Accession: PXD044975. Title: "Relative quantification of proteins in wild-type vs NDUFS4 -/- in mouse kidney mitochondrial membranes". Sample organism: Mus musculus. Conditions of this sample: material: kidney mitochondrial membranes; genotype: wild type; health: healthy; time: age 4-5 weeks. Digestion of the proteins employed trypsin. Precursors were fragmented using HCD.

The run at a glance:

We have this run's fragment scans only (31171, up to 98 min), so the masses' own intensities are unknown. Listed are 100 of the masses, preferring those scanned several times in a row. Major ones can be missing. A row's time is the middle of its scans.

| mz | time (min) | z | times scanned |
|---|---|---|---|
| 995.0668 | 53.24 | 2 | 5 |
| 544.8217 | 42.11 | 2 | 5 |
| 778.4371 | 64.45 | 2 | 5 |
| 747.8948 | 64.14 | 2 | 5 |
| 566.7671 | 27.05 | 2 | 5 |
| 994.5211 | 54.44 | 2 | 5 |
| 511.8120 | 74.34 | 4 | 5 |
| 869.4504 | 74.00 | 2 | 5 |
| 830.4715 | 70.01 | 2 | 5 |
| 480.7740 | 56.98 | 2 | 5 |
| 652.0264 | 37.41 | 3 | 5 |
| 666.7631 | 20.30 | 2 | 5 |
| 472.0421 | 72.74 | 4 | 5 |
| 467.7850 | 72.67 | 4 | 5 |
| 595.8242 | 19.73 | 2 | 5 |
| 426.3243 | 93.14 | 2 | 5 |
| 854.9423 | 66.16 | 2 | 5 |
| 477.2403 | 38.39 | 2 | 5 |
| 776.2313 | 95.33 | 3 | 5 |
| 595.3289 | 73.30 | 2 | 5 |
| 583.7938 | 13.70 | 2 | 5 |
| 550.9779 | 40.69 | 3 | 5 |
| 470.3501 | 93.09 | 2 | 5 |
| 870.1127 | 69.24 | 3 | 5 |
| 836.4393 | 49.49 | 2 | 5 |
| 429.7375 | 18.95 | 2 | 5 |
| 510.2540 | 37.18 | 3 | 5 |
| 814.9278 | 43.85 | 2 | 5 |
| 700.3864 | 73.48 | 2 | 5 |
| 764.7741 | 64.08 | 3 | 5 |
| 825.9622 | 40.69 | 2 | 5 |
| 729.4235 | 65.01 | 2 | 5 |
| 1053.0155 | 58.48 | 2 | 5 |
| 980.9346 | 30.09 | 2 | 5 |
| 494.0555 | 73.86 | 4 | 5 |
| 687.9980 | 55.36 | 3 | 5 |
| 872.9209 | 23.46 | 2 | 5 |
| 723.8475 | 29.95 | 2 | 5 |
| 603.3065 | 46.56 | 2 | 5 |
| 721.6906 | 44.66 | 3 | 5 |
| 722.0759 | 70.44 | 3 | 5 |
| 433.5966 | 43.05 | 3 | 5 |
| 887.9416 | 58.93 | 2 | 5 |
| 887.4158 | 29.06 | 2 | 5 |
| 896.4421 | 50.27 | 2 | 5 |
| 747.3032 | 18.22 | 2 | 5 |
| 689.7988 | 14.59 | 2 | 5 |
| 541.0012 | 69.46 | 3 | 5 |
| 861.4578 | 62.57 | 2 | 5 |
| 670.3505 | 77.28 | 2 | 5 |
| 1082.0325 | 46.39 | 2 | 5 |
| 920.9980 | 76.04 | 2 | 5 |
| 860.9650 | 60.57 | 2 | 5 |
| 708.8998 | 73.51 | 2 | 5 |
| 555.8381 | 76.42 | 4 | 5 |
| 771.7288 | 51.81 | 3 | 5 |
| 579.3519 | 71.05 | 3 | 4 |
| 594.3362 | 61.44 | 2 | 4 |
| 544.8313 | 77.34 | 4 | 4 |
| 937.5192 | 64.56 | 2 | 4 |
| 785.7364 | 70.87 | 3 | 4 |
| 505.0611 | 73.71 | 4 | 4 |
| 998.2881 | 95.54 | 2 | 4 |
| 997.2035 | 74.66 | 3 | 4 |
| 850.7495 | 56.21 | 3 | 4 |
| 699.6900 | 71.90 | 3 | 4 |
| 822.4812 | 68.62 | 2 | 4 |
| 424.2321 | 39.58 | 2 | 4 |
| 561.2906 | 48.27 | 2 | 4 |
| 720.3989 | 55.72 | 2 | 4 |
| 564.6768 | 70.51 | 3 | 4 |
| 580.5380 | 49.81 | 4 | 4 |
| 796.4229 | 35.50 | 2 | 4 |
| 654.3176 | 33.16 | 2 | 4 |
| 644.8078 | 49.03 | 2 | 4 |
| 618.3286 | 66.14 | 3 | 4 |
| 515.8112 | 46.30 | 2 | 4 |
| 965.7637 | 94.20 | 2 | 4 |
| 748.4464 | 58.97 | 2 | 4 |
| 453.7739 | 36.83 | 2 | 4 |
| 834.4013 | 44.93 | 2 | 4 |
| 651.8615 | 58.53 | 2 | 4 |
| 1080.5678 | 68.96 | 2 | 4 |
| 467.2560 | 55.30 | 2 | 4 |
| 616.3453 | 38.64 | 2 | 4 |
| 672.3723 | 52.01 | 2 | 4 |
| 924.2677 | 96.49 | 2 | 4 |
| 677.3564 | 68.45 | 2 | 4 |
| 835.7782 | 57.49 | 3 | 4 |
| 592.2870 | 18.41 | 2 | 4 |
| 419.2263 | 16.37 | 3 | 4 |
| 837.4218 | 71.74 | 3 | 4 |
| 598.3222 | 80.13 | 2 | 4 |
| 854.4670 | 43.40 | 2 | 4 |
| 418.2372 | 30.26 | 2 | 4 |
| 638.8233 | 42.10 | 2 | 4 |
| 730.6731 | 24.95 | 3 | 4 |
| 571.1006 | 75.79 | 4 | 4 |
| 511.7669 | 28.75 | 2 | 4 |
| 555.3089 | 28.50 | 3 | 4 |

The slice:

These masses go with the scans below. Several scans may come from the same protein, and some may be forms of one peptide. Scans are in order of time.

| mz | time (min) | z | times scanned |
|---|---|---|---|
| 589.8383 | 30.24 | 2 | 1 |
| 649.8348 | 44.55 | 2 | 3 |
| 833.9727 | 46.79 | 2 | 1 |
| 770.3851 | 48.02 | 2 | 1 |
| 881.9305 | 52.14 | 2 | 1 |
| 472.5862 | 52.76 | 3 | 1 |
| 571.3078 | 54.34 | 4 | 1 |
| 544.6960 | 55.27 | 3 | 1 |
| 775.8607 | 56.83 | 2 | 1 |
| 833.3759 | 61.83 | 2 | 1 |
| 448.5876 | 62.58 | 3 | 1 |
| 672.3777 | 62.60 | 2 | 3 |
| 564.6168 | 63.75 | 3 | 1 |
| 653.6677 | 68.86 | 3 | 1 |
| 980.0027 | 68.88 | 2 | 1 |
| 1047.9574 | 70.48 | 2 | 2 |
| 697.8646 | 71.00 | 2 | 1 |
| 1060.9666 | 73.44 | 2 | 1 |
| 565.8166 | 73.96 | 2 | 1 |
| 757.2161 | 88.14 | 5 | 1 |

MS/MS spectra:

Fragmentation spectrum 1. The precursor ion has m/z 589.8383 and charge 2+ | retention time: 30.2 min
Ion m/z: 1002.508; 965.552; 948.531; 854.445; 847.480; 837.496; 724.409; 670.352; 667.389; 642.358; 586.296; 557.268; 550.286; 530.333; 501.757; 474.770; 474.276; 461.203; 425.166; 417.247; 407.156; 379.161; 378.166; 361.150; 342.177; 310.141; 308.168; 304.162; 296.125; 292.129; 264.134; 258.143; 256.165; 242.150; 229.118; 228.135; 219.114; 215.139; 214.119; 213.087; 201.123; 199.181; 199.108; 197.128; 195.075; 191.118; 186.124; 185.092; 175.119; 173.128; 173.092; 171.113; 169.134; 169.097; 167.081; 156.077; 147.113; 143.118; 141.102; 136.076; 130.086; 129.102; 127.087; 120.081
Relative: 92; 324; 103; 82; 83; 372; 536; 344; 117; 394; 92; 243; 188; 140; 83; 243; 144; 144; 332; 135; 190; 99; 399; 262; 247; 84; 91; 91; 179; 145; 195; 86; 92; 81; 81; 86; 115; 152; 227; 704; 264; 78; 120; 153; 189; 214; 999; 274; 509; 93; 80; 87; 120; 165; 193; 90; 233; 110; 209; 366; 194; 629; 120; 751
Candidates:
- NVQLGHILER (prob. 99%)
Annotation: y1 (175.12) | a2 (186.12) | b2 (214.12) | y2 (304.16) | b3 (342.18) | y3 (417.25) | y8-H2O^2+ (474.28) | y8-NH3^2+ (474.77) | y4 (530.33) | y5 (667.39) | y6 (724.41) | y7 (837.50) | y8-NH3 (948.53) | y8 (965.55)

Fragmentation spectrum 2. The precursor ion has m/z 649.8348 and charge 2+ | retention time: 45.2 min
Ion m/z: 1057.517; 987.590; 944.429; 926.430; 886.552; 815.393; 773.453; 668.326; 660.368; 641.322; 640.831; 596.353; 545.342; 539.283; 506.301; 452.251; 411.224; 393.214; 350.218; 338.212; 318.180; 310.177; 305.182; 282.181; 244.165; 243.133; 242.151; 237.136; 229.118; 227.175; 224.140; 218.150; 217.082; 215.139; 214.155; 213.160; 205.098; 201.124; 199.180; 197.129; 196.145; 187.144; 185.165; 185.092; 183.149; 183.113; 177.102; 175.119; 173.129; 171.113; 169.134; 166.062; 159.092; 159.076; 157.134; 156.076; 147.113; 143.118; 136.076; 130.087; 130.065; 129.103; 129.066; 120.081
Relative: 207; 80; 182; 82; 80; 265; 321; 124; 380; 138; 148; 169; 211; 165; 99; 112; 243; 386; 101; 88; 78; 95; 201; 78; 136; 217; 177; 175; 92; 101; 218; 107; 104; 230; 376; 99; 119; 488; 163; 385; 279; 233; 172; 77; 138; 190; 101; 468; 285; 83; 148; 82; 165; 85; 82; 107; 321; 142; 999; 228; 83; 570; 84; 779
Candidates:
- QLLEFESFSAK (prob. 99%)
Annotation: imm(F) (120.08) | y1-H2O (129.10) | y1-NH3 (130.09) | y1 (147.11) | y2-NH3 (201.12) | a2 (214.16) | y2 (218.15) | b2-H2O (224.14) | b2 (242.15) | y3 (305.18) | b3-NH3 (338.21) | y4 (452.25) | y5 (539.28) | precursor-H2O^2+ (640.83) | precursor-NH3^2+ (641.32) | y6 (668.33) | y7 (815.39) | y8-H2O (926.43) | y8 (944.43) | y9 (1057.52)

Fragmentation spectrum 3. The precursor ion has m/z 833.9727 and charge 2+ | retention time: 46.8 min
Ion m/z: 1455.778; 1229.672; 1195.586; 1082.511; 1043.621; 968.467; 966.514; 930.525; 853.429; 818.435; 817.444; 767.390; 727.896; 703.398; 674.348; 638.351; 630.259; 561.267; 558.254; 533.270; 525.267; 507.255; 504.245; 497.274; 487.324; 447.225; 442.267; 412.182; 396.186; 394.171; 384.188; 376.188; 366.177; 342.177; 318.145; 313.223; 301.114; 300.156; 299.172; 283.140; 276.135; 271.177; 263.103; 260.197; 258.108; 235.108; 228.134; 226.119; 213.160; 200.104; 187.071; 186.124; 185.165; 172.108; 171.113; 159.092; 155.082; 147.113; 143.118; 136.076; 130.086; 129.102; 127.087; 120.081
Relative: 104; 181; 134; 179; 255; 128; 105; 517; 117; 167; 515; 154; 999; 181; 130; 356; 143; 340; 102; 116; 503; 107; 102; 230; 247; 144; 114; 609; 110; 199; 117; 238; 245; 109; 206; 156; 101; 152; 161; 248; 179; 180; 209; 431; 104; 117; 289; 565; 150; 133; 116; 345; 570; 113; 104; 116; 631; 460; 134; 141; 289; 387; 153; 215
Candidates:
- LVPGAGEIINTDNIIK (prob. 99%)
Annotation: y1-H2O (129.10) | y1-NH3 (130.09) | y1 (147.11) | a2 (185.17) | b2 (213.16) | internal PGA (226.12) | internal AGE (258.11) | y2 (260.20) | internal PGAG (283.14) | internal GEI (300.16) | internal PGAGE (412.18) | internal IINT (442.27) | y4 (487.32) | internal PGAGEI (525.27) | y6 (703.40) | y14^2+ (727.90) | y7 (817.44) | y8 (930.53) | y11 (1229.67)

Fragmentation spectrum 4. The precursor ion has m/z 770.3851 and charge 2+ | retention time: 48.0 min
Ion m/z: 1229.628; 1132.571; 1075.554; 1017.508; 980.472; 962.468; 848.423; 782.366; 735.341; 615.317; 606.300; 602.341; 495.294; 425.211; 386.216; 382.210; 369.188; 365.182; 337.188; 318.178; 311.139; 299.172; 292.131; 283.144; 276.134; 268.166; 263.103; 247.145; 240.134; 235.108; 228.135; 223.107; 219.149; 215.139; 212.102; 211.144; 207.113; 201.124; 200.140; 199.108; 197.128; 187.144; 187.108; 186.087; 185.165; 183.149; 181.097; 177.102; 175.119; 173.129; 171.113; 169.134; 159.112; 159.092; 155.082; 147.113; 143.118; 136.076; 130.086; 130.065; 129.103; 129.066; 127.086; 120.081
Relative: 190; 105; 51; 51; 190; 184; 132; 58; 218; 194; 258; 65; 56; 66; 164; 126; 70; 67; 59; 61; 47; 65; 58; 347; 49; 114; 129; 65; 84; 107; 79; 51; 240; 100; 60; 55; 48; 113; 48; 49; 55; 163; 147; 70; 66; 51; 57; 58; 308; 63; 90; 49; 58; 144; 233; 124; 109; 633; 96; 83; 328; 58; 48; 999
Candidates:
- YFPGLNLEGYPNR (prob. 99%)
Annotation: imm(F) (120.08) | internal PG-CO (127.09) | imm(Y) (136.08) | internal GL-CO (143.12) | internal PG (155.08) | internal GL (171.11) | y1 (175.12) | internal LN-CO (200.14) | internal PN (212.10) | internal LN (228.14) | internal PGL (268.17) | a2 (283.14) | b2 (311.14) | y3-NH3 (369.19) | internal PGLN (382.21) | y3 (386.22) | internal PGLNL (495.29) | y5 (606.30) | y11^2+ (615.32) | y6 (735.34) | y7 (848.42) | y8 (962.47) | y9 (1075.55) | y10 (1132.57) | y11 (1229.63)

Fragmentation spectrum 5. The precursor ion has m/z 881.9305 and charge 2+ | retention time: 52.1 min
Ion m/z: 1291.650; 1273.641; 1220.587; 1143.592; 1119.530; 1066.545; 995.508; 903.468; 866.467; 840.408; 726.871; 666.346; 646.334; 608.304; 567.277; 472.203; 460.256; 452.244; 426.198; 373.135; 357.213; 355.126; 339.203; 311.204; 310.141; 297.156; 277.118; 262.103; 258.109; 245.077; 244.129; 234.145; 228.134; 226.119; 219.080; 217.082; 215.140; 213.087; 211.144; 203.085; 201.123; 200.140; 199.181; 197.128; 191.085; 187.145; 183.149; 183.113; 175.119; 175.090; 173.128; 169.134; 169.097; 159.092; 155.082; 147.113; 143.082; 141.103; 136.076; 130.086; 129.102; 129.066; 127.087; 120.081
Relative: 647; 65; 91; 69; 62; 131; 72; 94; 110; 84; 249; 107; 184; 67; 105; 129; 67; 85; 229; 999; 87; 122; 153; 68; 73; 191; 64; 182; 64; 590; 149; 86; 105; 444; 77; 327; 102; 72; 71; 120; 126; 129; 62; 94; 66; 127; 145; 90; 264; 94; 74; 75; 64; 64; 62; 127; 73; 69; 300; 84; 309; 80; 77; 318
Candidates:
- DEQVPQAESIVDAFSK (prob. 99%)
Annotation: imm(F) (120.08) | y1-H2O (129.10) | y1-NH3 (130.09) | y1 (147.11) | internal VP-CO (169.13) | internal SI-CO (173.13) | internal SI-H2O (183.11) | internal VP (197.13) | internal QV-CO (200.14) | internal SI (201.12) | a2 (217.08) | internal PQ (226.12) | internal QV (228.13) | y2 (234.15) | b2 (245.08) | internal EQ (258.11) | internal PQA (297.16) | b3-H2O (355.13) | b3 (373.14) | internal PQAE (426.20) | b4 (472.20) | y5 (567.28) | y12^2+ (646.33) | y6 (666.35) | y8 (866.47) | y9 (995.51) | y10 (1066.55) | y12-H2O (1273.64) | y12 (1291.65)

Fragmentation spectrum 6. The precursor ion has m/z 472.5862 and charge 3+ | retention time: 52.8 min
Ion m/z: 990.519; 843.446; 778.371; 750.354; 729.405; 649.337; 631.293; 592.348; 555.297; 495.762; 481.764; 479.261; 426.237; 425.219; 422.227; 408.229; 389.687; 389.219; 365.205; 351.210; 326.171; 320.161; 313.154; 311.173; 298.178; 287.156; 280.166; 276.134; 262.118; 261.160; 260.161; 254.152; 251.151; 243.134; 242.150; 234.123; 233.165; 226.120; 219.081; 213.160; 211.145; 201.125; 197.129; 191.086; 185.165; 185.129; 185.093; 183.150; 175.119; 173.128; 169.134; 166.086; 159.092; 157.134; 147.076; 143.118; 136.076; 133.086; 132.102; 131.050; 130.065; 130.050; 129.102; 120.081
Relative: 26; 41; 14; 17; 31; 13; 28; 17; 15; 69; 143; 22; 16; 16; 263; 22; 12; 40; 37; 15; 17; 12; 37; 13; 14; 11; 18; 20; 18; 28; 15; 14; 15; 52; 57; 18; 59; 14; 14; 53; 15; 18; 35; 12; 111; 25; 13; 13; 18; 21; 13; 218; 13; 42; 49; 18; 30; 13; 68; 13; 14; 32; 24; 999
Candidates:
- LVEHLHNFIFF (prob. 99%)
Annotation: imm(F) (120.08) | y1 (166.09) | a2 (185.17) | b2 (213.16) | internal FI-CO (233.17) | internal NF-CO (234.12) | internal HL (251.15) | internal FI (261.16) | internal NF (262.12) | y2 (313.15) | b6^2+ (365.21) | y3-H2O (408.23) | b7^2+ (422.23) | y3 (426.24) | b4 (479.26) | b8^2+ (495.76) | y4-H2O (555.30) | b5 (592.35) | b6 (729.41) | b7 (843.45) | b8 (990.52)

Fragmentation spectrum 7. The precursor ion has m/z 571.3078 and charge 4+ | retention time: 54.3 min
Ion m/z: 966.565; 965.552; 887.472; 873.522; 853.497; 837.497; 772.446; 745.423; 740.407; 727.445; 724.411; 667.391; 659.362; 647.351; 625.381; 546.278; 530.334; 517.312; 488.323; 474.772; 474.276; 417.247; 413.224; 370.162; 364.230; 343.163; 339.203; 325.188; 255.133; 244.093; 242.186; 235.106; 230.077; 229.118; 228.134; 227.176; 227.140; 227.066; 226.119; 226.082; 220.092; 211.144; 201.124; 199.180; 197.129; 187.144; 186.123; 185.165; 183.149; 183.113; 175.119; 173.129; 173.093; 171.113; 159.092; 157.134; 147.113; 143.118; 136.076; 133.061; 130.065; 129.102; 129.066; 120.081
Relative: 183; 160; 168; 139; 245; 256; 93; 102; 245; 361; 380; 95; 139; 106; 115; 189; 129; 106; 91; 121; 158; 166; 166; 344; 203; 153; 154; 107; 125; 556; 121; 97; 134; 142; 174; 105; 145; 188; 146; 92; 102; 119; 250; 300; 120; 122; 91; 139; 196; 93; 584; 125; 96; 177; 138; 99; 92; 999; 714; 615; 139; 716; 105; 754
Relative to scan 1, this peptide measures about 1103.54 Da heavier. Recurring here: scan 1's y1, y3, y4, y5, y6, y7 and y8.
Candidates:
- DQVLKEYLDNVQLGHILER (prob. 99%)
Annotation: imm(Y) (136.08) | y1 (175.12) | b2-H2O (226.08) | b2-NH3 (227.07) | b2 (244.09) | b3 (343.16) | y3 (417.25) | y8-H2O^2+ (474.28) | y8-NH3^2+ (474.77) | y4 (530.33) | y11^2+ (647.35) | y5 (667.39) | y6 (724.41) | y7 (837.50) | y8 (965.55)

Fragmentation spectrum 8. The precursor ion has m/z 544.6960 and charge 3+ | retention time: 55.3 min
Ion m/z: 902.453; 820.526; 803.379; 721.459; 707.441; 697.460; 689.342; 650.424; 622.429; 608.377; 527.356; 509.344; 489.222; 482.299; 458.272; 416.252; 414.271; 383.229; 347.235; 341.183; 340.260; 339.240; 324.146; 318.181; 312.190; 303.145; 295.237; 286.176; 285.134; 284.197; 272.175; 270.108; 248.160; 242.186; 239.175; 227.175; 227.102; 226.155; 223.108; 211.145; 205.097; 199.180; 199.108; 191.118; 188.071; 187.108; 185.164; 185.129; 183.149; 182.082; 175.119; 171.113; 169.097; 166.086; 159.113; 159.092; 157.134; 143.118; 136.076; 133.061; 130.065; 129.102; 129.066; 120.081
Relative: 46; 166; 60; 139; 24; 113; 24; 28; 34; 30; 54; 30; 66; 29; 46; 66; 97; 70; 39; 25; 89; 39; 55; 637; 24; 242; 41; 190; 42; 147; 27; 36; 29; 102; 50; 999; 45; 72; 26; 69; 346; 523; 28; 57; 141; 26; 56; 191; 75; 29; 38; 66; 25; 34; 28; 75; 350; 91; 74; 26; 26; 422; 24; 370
Candidates: unknown

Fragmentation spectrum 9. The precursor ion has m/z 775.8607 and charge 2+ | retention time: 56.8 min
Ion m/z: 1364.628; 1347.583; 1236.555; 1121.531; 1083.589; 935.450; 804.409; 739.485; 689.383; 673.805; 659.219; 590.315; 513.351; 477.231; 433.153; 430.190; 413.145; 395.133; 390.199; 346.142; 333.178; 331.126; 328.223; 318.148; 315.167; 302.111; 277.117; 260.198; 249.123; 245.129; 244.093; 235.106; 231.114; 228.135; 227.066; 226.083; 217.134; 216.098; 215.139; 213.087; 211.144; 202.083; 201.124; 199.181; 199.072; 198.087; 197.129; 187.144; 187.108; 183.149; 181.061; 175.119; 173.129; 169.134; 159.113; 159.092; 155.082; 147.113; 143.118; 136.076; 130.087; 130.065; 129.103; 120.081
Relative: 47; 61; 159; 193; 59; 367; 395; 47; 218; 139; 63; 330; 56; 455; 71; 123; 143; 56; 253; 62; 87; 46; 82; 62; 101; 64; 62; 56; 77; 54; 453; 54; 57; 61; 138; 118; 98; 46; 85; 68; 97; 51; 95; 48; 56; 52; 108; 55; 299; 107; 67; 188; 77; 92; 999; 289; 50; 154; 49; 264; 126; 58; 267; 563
Candidates:
- SVQDWMDVLSGGEK (prob. 99%)
Annotation: y1-H2O (129.10) | y1-NH3 (130.09) | y1 (147.11) | imm(W) (159.09) | a2 (159.11) | internal LS-CO (173.13) | b2 (187.11) | internal LS (201.12) | internal SGG (202.08) | internal QD-CO (216.10) | internal VQ (228.14) | internal QD (244.09) | internal DW (302.11) | b3 (315.17) | internal SGGE (331.13) | y3 (333.18) | internal MDV (346.14) | y4 (390.20) | b4 (430.19) | internal DWM (433.15) | y5 (477.23) | y6 (590.32) | y12-H2O^2+ (673.81) | y7 (689.38) | y8 (804.41) | y9 (935.45) | y10 (1121.53) | y11 (1236.56) | y12-NH3 (1347.58) | y12 (1364.63)

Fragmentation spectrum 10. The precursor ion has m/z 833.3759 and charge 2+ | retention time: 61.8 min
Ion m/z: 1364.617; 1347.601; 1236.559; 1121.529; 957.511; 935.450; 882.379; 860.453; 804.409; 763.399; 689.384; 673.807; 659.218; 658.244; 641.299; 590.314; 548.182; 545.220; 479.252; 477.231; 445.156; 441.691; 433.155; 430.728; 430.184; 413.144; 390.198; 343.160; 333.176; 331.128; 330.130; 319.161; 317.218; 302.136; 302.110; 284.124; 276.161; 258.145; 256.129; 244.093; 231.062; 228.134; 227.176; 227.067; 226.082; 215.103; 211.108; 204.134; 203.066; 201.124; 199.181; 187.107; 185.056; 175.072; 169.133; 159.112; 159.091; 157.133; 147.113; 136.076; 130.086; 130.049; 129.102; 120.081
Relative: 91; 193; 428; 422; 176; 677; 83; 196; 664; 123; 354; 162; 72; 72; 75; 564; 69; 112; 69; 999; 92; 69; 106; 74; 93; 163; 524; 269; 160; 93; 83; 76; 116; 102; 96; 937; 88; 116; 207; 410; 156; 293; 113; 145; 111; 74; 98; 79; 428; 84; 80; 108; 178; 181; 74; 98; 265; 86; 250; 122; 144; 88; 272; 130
Relative to scan 9, the neutral mass is about 115.03 Da heavier. The peaks in common include scan 9's y5, y6, y7, y8, y9, y10, y11 and y12. Moved by the same mass: scan 9's b2 to 302.14 (b3 here), b4 to 545.22 (b5 here).
Candidates:
- DSVQDWMDVLSGGEK (prob. 99%)
Annotation: y1-H2O (129.10) | y1-NH3 (130.09) | y1 (147.11) | imm(W) (159.09) | internal SV-CO (159.11) | a2 (175.07) | b2-H2O (185.06) | internal SV (187.11) | internal LS (201.12) | b2 (203.07) | internal DV (215.10) | internal VQ (228.13) | internal QD (244.09) | y2-H2O (258.15) | b3-H2O (284.12) | b3 (302.14) | internal SGGE (331.13) | y3 (333.18) | internal VQD (343.16) | y4 (390.20) | internal DWM (433.16) | y5 (477.23) | b5 (545.22) | internal DWMD (548.18) | y6 (590.31) | y12-H2O^2+ (673.81) | y7 (689.38) | y8 (804.41) | y9 (935.45) | y10 (1121.53) | y11 (1236.56) | y12 (1364.62)

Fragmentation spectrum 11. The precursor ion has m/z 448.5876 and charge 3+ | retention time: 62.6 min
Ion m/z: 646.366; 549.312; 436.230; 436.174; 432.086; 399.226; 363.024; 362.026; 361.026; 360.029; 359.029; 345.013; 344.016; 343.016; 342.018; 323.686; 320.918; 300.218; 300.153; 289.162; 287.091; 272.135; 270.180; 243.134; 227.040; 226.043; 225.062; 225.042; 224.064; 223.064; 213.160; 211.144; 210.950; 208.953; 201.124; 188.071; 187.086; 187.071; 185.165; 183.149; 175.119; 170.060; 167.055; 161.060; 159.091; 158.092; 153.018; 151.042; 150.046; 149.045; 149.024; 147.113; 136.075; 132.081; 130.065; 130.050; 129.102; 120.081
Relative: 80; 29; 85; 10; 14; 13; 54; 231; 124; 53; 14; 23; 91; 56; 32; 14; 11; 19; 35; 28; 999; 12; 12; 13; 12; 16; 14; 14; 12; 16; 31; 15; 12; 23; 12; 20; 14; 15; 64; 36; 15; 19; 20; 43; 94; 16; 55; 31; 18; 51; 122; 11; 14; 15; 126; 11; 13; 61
Candidates:
- VLGELWPLFGGR (prob. 99%)
Annotation: imm(F) (120.08) | y1-NH3 (158.09) | imm(W) (159.09) | y1 (175.12) | a2 (185.17) | b2 (213.16) | b3 (270.18) | y3-NH3 (272.14) | y3 (289.16) | y6^2+ (323.69) | b4 (399.23) | y4 (436.23) | y5 (549.31) | y6 (646.37)

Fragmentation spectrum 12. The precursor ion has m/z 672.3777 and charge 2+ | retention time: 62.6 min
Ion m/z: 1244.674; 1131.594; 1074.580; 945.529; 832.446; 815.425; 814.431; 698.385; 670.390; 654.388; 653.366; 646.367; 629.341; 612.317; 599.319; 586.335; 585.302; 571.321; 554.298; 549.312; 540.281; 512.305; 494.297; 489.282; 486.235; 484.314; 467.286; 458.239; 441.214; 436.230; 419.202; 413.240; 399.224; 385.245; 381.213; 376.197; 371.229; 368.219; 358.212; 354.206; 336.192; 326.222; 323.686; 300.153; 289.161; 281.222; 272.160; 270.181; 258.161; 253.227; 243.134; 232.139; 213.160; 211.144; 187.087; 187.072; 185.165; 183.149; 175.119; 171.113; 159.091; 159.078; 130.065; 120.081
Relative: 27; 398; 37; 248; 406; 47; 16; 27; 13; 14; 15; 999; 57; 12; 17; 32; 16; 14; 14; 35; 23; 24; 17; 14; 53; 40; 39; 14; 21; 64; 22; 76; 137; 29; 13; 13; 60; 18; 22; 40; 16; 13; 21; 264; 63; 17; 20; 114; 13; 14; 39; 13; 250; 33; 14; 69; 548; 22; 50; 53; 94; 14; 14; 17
The same neutral mass as scan 11, in a different charge state and at about the same time. The peaks in common include that scan's b3, b4, y1, y3, y4, y5, y6 and y6^2+.
Candidates:
- VLGELWPLFGGR (prob. 99%)
Annotation: imm(F) (120.08) | internal GE-CO (159.08) | imm(W) (159.09) | internal LG (171.11) | y1 (175.12) | internal PL-CO (183.15) | a2 (185.17) | internal GE (187.07) | internal PL (211.14) | b2 (213.16) | y2 (232.14) | internal EL (243.13) | b3 (270.18) | y3 (289.16) | internal LGE (300.15) | y6^2+ (323.69) | internal PLF (358.21) | a4 (371.23) | b4-H2O (381.21) | b4 (399.22) | internal LGEL (413.24) | y4-NH3 (419.20) | y4 (436.23) | a5 (484.31) | internal GELW (486.24) | b5-H2O (494.30) | b5 (512.31) | y5 (549.31) | y6-NH3 (629.34) | y6 (646.37) | a6 (670.39) | b6 (698.39) | y7-NH3 (815.43) | y7 (832.45) | y8 (945.53) | y9 (1074.58) | y10 (1131.59) | y11 (1244.67)

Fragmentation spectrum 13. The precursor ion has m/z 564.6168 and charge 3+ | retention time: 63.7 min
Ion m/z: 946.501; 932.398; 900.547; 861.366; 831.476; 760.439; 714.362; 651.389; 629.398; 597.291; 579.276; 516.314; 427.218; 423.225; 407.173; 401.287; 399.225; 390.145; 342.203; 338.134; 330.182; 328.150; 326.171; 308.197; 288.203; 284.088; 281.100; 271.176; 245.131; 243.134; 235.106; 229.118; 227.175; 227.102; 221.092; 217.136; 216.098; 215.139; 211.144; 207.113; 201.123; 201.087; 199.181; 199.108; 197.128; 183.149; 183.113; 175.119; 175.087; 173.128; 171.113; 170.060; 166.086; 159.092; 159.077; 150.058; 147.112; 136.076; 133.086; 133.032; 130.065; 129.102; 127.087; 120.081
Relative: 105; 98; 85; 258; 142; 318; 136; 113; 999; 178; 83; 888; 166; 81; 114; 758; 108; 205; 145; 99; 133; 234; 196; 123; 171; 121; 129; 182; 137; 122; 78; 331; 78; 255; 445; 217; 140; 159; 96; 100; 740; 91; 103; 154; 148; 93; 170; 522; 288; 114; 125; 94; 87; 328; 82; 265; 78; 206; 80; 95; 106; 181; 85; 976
Candidates:
- TPEVSTMDAMLDLIR (prob. 99%)
Annotation: a2 (171.11) | y1 (175.12) | b2 (199.11) | y2-NH3 (271.18) | y2 (288.20) | internal PEV (326.17) | b3 (328.15) | internal LDL (342.20) | a4 (399.23) | y3 (401.29) | b4 (427.22) | y4 (516.31) | b6-H2O (597.29) | y5 (629.40) | y6 (760.44) | y7 (831.48) | b8 (861.37) | b9 (932.40) | y8 (946.50)

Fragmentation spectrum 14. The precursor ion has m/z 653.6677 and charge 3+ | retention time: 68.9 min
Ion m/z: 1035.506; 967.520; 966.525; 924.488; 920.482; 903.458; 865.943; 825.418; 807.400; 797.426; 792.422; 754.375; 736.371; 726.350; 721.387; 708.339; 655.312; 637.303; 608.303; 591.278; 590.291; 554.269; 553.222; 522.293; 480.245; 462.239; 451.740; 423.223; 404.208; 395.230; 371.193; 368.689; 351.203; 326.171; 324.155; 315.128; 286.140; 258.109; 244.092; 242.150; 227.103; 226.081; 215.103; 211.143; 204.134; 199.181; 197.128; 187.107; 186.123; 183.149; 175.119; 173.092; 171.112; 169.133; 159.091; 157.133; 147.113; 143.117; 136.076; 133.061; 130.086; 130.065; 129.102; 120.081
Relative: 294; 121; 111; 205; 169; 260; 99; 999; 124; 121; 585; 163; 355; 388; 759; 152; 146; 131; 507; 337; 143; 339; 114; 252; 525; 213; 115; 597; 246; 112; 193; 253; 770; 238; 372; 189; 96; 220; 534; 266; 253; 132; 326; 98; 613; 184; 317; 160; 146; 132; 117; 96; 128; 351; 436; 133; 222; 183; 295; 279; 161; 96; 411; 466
Candidates:
- VPPEVMTAVDQALQEFGK (prob. 99%)
Annotation: imm(F) (120.08) | y1-H2O (129.10) | y1-NH3 (130.09) | internal AV-CO (143.12) | y1 (147.11) | a2 (169.13) | internal AV (171.11) | internal TA (173.09) | y2-H2O (186.12) | y2-NH3 (187.11) | b2 (197.13) | y2 (204.13) | internal VD (215.10) | internal PE (227.10) | internal LQ (242.15) | internal DQ (244.09) | internal QE (258.11) | internal AVD (286.14) | internal DQA (315.13) | internal PPE (324.16) | internal PEV (326.17) | y3 (351.20) | internal LQE (371.19) | a4 (395.23) | b4 (423.22) | y8-H2O^2+ (451.74) | y4-H2O (462.24) | y4 (480.25) | b5 (522.29) | y5-H2O (590.29) | y5-NH3 (591.28) | y5 (608.30) | internal PPEVMT (655.31) | y6 (721.39) | b7-H2O (736.37) | b7 (754.38) | y7 (792.42) | a8 (797.43) | b8-H2O (807.40) | b8 (825.42) | y8-NH3 (903.46) | y8 (920.48) | b9 (924.49) | y9 (1035.51)

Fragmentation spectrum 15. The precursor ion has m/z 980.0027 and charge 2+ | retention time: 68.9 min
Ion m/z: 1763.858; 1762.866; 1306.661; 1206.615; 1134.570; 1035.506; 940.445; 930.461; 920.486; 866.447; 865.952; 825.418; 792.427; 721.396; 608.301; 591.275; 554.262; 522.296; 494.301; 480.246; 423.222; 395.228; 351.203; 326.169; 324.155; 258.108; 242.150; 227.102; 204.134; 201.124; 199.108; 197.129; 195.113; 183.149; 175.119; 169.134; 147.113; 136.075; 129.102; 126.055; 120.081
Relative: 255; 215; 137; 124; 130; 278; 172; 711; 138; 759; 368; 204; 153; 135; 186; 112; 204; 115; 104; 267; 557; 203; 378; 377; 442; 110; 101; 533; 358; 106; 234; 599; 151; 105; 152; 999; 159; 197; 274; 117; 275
The same neutral mass as scan 14, in a different charge state and at about the same time. Recurring here: that scan's y2, y3, y4, y5, y6, y7, y8 and y9.
Candidates:
- VPPEVMTAVDQALQEFGK (prob. 99%)
Annotation: imm(F) (120.08) | y1-H2O (129.10) | y1 (147.11) | a2 (169.13) | internal PP (195.11) | b2 (197.13) | internal PE-CO (199.11) | y2 (204.13) | internal PE (227.10) | internal LQ (242.15) | internal QE (258.11) | internal PPE (324.16) | internal PEV (326.17) | y3 (351.20) | a4 (395.23) | b4 (423.22) | y4 (480.25) | b5 (522.30) | internal PPEVM (554.26) | y5-NH3 (591.28) | y5 (608.30) | y6 (721.40) | y7 (792.43) | b8 (825.42) | y8 (920.49) | y17^2+ (930.46) | y9 (1035.51) | y10 (1134.57) | y12 (1306.66) | y16 (1762.87) | y16 isotope (1763.86)

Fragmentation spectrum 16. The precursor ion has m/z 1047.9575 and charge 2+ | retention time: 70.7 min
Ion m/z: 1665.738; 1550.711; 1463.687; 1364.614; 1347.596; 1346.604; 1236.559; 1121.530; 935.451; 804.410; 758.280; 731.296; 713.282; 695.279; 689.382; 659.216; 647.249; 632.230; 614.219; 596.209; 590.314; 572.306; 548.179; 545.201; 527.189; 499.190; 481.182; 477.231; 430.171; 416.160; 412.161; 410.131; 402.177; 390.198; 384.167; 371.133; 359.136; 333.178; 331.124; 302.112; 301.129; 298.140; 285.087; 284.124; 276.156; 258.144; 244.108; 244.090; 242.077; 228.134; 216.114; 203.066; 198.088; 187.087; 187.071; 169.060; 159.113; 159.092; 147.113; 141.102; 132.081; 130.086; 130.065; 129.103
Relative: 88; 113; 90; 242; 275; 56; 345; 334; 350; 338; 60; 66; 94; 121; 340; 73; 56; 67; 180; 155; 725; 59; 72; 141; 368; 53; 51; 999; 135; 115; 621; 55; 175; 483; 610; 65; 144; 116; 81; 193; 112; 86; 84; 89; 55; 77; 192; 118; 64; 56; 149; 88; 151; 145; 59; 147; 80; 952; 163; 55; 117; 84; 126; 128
Compared with scan 10, this peptide measures about 429.16 Da heavier. The peaks in common include that scan's y5, y6, y7, y8, y9, y10, y11 and y12. Moved by the same mass: scan 10's b2 to 632.23 (b6 here), b3 to 731.30 (b7 here).
Candidates:
- EGGWDSVQDWMDVLSGGEK (prob. 99%)
Annotation: y1-H2O (129.10) | y1-NH3 (130.09) | y1 (147.11) | imm(W) (159.09) | b2-H2O (169.06) | b2 (187.07) | internal DS (203.07) | internal GW-CO (216.11) | internal VQ (228.13) | b3 (244.09) | internal GW (244.11) | y2-H2O (258.14) | y2 (276.16) | internal GGW (301.13) | internal WD (302.11) | internal SGGE (331.12) | y3 (333.18) | internal GWD (359.14) | y4 (390.20) | a4 (402.18) | b4-H2O (412.16) | internal GGWD (416.16) | b4 (430.17) | y5 (477.23) | b5-H2O (527.19) | b5 (545.20) | internal DWMD (548.18) | y6-H2O (572.31) | y6 (590.31) | b6-H2O (614.22) | b6 (632.23) | y7 (689.38) | b7-H2O (713.28) | b7 (731.30) | y8 (804.41) | y9 (935.45) | y10 (1121.53) | y11 (1236.56) | y12-H2O (1346.60) | y12-NH3 (1347.60) | y12 (1364.61) | y13 (1463.69) | y14 (1550.71) | y15 (1665.74)

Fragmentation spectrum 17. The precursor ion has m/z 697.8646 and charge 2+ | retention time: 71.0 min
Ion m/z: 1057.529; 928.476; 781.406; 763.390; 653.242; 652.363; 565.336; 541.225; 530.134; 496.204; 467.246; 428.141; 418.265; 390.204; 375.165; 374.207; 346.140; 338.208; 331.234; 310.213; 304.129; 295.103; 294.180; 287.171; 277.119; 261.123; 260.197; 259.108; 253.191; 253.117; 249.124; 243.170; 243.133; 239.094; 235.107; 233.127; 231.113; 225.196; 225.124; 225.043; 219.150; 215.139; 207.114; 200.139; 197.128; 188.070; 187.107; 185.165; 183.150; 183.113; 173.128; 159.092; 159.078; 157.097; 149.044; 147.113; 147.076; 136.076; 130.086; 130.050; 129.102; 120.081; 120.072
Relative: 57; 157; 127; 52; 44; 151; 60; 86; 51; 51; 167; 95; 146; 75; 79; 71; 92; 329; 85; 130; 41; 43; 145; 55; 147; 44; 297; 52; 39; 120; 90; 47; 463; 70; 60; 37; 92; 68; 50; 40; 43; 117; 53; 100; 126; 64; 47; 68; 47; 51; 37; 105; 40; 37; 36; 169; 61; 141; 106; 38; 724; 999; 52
Candidates:
- [Gln->pyro-Glu]-QLLEFESFSAKL (prob. 99%)
Annotation: imm(F) (120.08) | internal SA (159.08) | a2 (197.13) | internal AK (200.14) | b2-H2O (207.11) | internal LE-CO (215.14) | b2 (225.12) | internal SF (235.11) | internal LE (243.13) | y2-NH3 (243.17) | internal EF-CO (249.12) | internal EF-H2O (259.11) | y2 (260.20) | internal EF (277.12) | internal SAK (287.17) | a3 (310.21) | y3 (331.23) | b3 (338.21) | internal LEF (390.20) | y4 (418.27) | b4 (467.25) | y5 (565.34) | y6 (652.36) | y7-H2O (763.39) | y7 (781.41) | y8 (928.48) | y9 (1057.53)

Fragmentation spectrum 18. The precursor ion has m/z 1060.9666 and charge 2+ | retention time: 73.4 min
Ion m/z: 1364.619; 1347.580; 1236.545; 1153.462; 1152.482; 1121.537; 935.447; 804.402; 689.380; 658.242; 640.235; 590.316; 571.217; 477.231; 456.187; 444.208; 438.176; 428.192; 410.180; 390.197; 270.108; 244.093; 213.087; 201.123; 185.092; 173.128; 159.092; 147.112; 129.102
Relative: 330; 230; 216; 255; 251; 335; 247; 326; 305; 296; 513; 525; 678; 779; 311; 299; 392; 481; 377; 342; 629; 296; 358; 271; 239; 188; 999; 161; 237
Relative to scan 16, this peptide measures about 26.02 Da heavier. Recurring here: scan 16's y5, y6, y7, y8, y9, y10, y11 and y12. Moved by the same mass: that scan's b2 to 213.09, b3 to 270.11, b4 to 456.19, b5 to 571.22, b6 to 658.24.
Candidates:
- [Delta:H(2)C(2)]-EGGWDSVQDWMDVLSGGEK (prob. 90%)
Annotation: y1-H2O (129.10) | y1 (147.11) | imm(W) (159.09) | internal LS-CO (173.13) | a2 (185.09) | internal LS (201.12) | b2 (213.09) | internal QD (244.09) | b3 (270.11) | y4 (390.20) | a4 (428.19) | b4-H2O (438.18) | b4 (456.19) | y5 (477.23) | b5 (571.22) | y6 (590.32) | b6-H2O (640.24) | b6 (658.24) | y7 (689.38) | y8 (804.40) | y9 (935.45) | y10 (1121.54) | y11 (1236.55) | y12-NH3 (1347.58) | y12 (1364.62)

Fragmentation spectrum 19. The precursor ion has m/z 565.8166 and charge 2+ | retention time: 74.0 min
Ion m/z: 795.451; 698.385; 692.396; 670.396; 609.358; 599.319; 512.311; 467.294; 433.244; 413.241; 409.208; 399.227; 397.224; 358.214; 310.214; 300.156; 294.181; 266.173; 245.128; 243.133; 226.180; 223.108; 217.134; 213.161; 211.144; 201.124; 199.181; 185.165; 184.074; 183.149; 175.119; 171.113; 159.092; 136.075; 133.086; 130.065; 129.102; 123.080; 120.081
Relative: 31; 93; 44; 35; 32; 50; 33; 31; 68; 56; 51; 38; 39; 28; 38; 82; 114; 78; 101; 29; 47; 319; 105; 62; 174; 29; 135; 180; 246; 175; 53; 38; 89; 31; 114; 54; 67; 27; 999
Against scan 12, this peptide measures about 213.12 Da lighter. The peaks in common include that scan's b2, b4, b5 and b6. Shifted by that mass: that scan's y4 to 223.11 (y2 here), y6 to 433.24 (y4 here).
Candidates:
- VLGELWPLFG (prob. 99%)
Annotation: imm(F) (120.08) | imm(W) (159.09) | internal LG (171.11) | internal PL-CO (183.15) | a2 (185.17) | internal PL (211.14) | b2 (213.16) | y2 (223.11) | internal EL (243.13) | internal LGE (300.16) | internal PLF (358.21) | internal LWP (397.22) | b4 (399.23) | internal LGEL (413.24) | y4 (433.24) | b5 (512.31) | a6 (670.40) | b6 (698.39) | b7 (795.45)

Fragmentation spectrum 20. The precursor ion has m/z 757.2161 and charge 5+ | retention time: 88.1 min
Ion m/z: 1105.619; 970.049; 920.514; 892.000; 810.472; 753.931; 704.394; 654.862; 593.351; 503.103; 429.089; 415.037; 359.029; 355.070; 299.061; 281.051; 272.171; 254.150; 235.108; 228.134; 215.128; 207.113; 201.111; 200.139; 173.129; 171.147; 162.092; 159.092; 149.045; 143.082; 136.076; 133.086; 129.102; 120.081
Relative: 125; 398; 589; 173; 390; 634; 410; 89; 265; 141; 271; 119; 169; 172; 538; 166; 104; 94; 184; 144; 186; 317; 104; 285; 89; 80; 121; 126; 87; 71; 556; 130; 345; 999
Candidates:
- FSMGFIDSIIAKYVATVVGYLVVSRPFLDLAHPR (prob. 90%)
Annotation: imm(F) (120.08) | imm(Y) (136.08) | internal AK (200.14) | a2 (207.11) | b2 (235.11) | y2 (272.17) | y5 (593.35) | y11^2+ (654.86) | y12^2+ (704.39) | y13^2+ (753.93) | y14^2+ (810.47) | y15^2+ (892.00) | y16^2+ (920.51) | y17^2+ (970.05) | y20^2+ (1105.62)

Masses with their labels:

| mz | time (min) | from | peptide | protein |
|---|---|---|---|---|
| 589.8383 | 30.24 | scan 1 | NVQLGHILER | Abcd3 |
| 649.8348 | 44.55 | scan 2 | QLLEFESFSAK | Decr2 |
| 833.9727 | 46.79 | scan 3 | LVPGAGEIINTDNIIK | Abcd3 |
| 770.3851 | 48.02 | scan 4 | YFPGLNLEGYPNR | Aass |
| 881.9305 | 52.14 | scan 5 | DEQVPQAESIVDAFSK | Aass |
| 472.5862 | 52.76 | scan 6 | LVEHLHNFIFF | Abcd3 |
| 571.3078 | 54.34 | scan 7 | DQVLKEYLDNVQLGHILER | Abcd3 |
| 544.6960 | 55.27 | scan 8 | unknown | - |
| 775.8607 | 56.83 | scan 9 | SVQDWMDVLSGGEK | Abcd3 |
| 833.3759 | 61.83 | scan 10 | DSVQDWMDVLSGGEK | Abcd3 |
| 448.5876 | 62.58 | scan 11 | VLGELWPLFGGR | Abcd3 |
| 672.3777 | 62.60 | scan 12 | VLGELWPLFGGR | Abcd3 |
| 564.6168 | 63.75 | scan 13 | TPEVSTMDAMLDLIR | Slc1a1 |
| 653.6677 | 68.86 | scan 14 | VPPEVMTAVDQALQEFGK | Decr2 |
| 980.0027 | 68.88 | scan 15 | VPPEVMTAVDQALQEFGK | Decr2 |
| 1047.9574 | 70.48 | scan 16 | EGGWDSVQDWMDVLSGGEK | Abcd3 |
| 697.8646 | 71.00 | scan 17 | [Gln->pyro-Glu]-QLLEFESFSAKL | Decr2 |
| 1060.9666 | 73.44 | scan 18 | [Delta:H(2)C(2)]-EGGWDSVQDWMDVLSGGEK | Abcd3 |
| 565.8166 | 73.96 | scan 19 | VLGELWPLFG | Abcd3 |
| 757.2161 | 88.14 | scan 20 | FSMGFIDSIIAKYVATVVGYLVVSRPFLDLAHPR | Abcd3 |

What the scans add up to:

- Scans 1, 3, 6, 7, 9, 10, 11, 12, 16, 18, 19 and 20: 10 peptides of ATP-binding cassette sub-family D member 3 (Abcd3, P55096). These scans cover residues 299-309, 311-344, 426-441, 485-496 and 539-576 of its 659 residues.
- Scans 2, 14, 15 and 17: 3 peptides of Peroxisomal 2,4-dienoyl-CoA reductase [(3E)-enoyl-CoA-producing] (Decr2, Q9WV68). These scans cover residues 89-106 and 281-292 of its 292 residues.
- Scans 4 and 5: 2 peptides of Alpha-aminoadipic semialdehyde synthase, mitochondrial (Aass, Q99K67). These scans cover residues 691-703 and 805-820 of its 926 residues.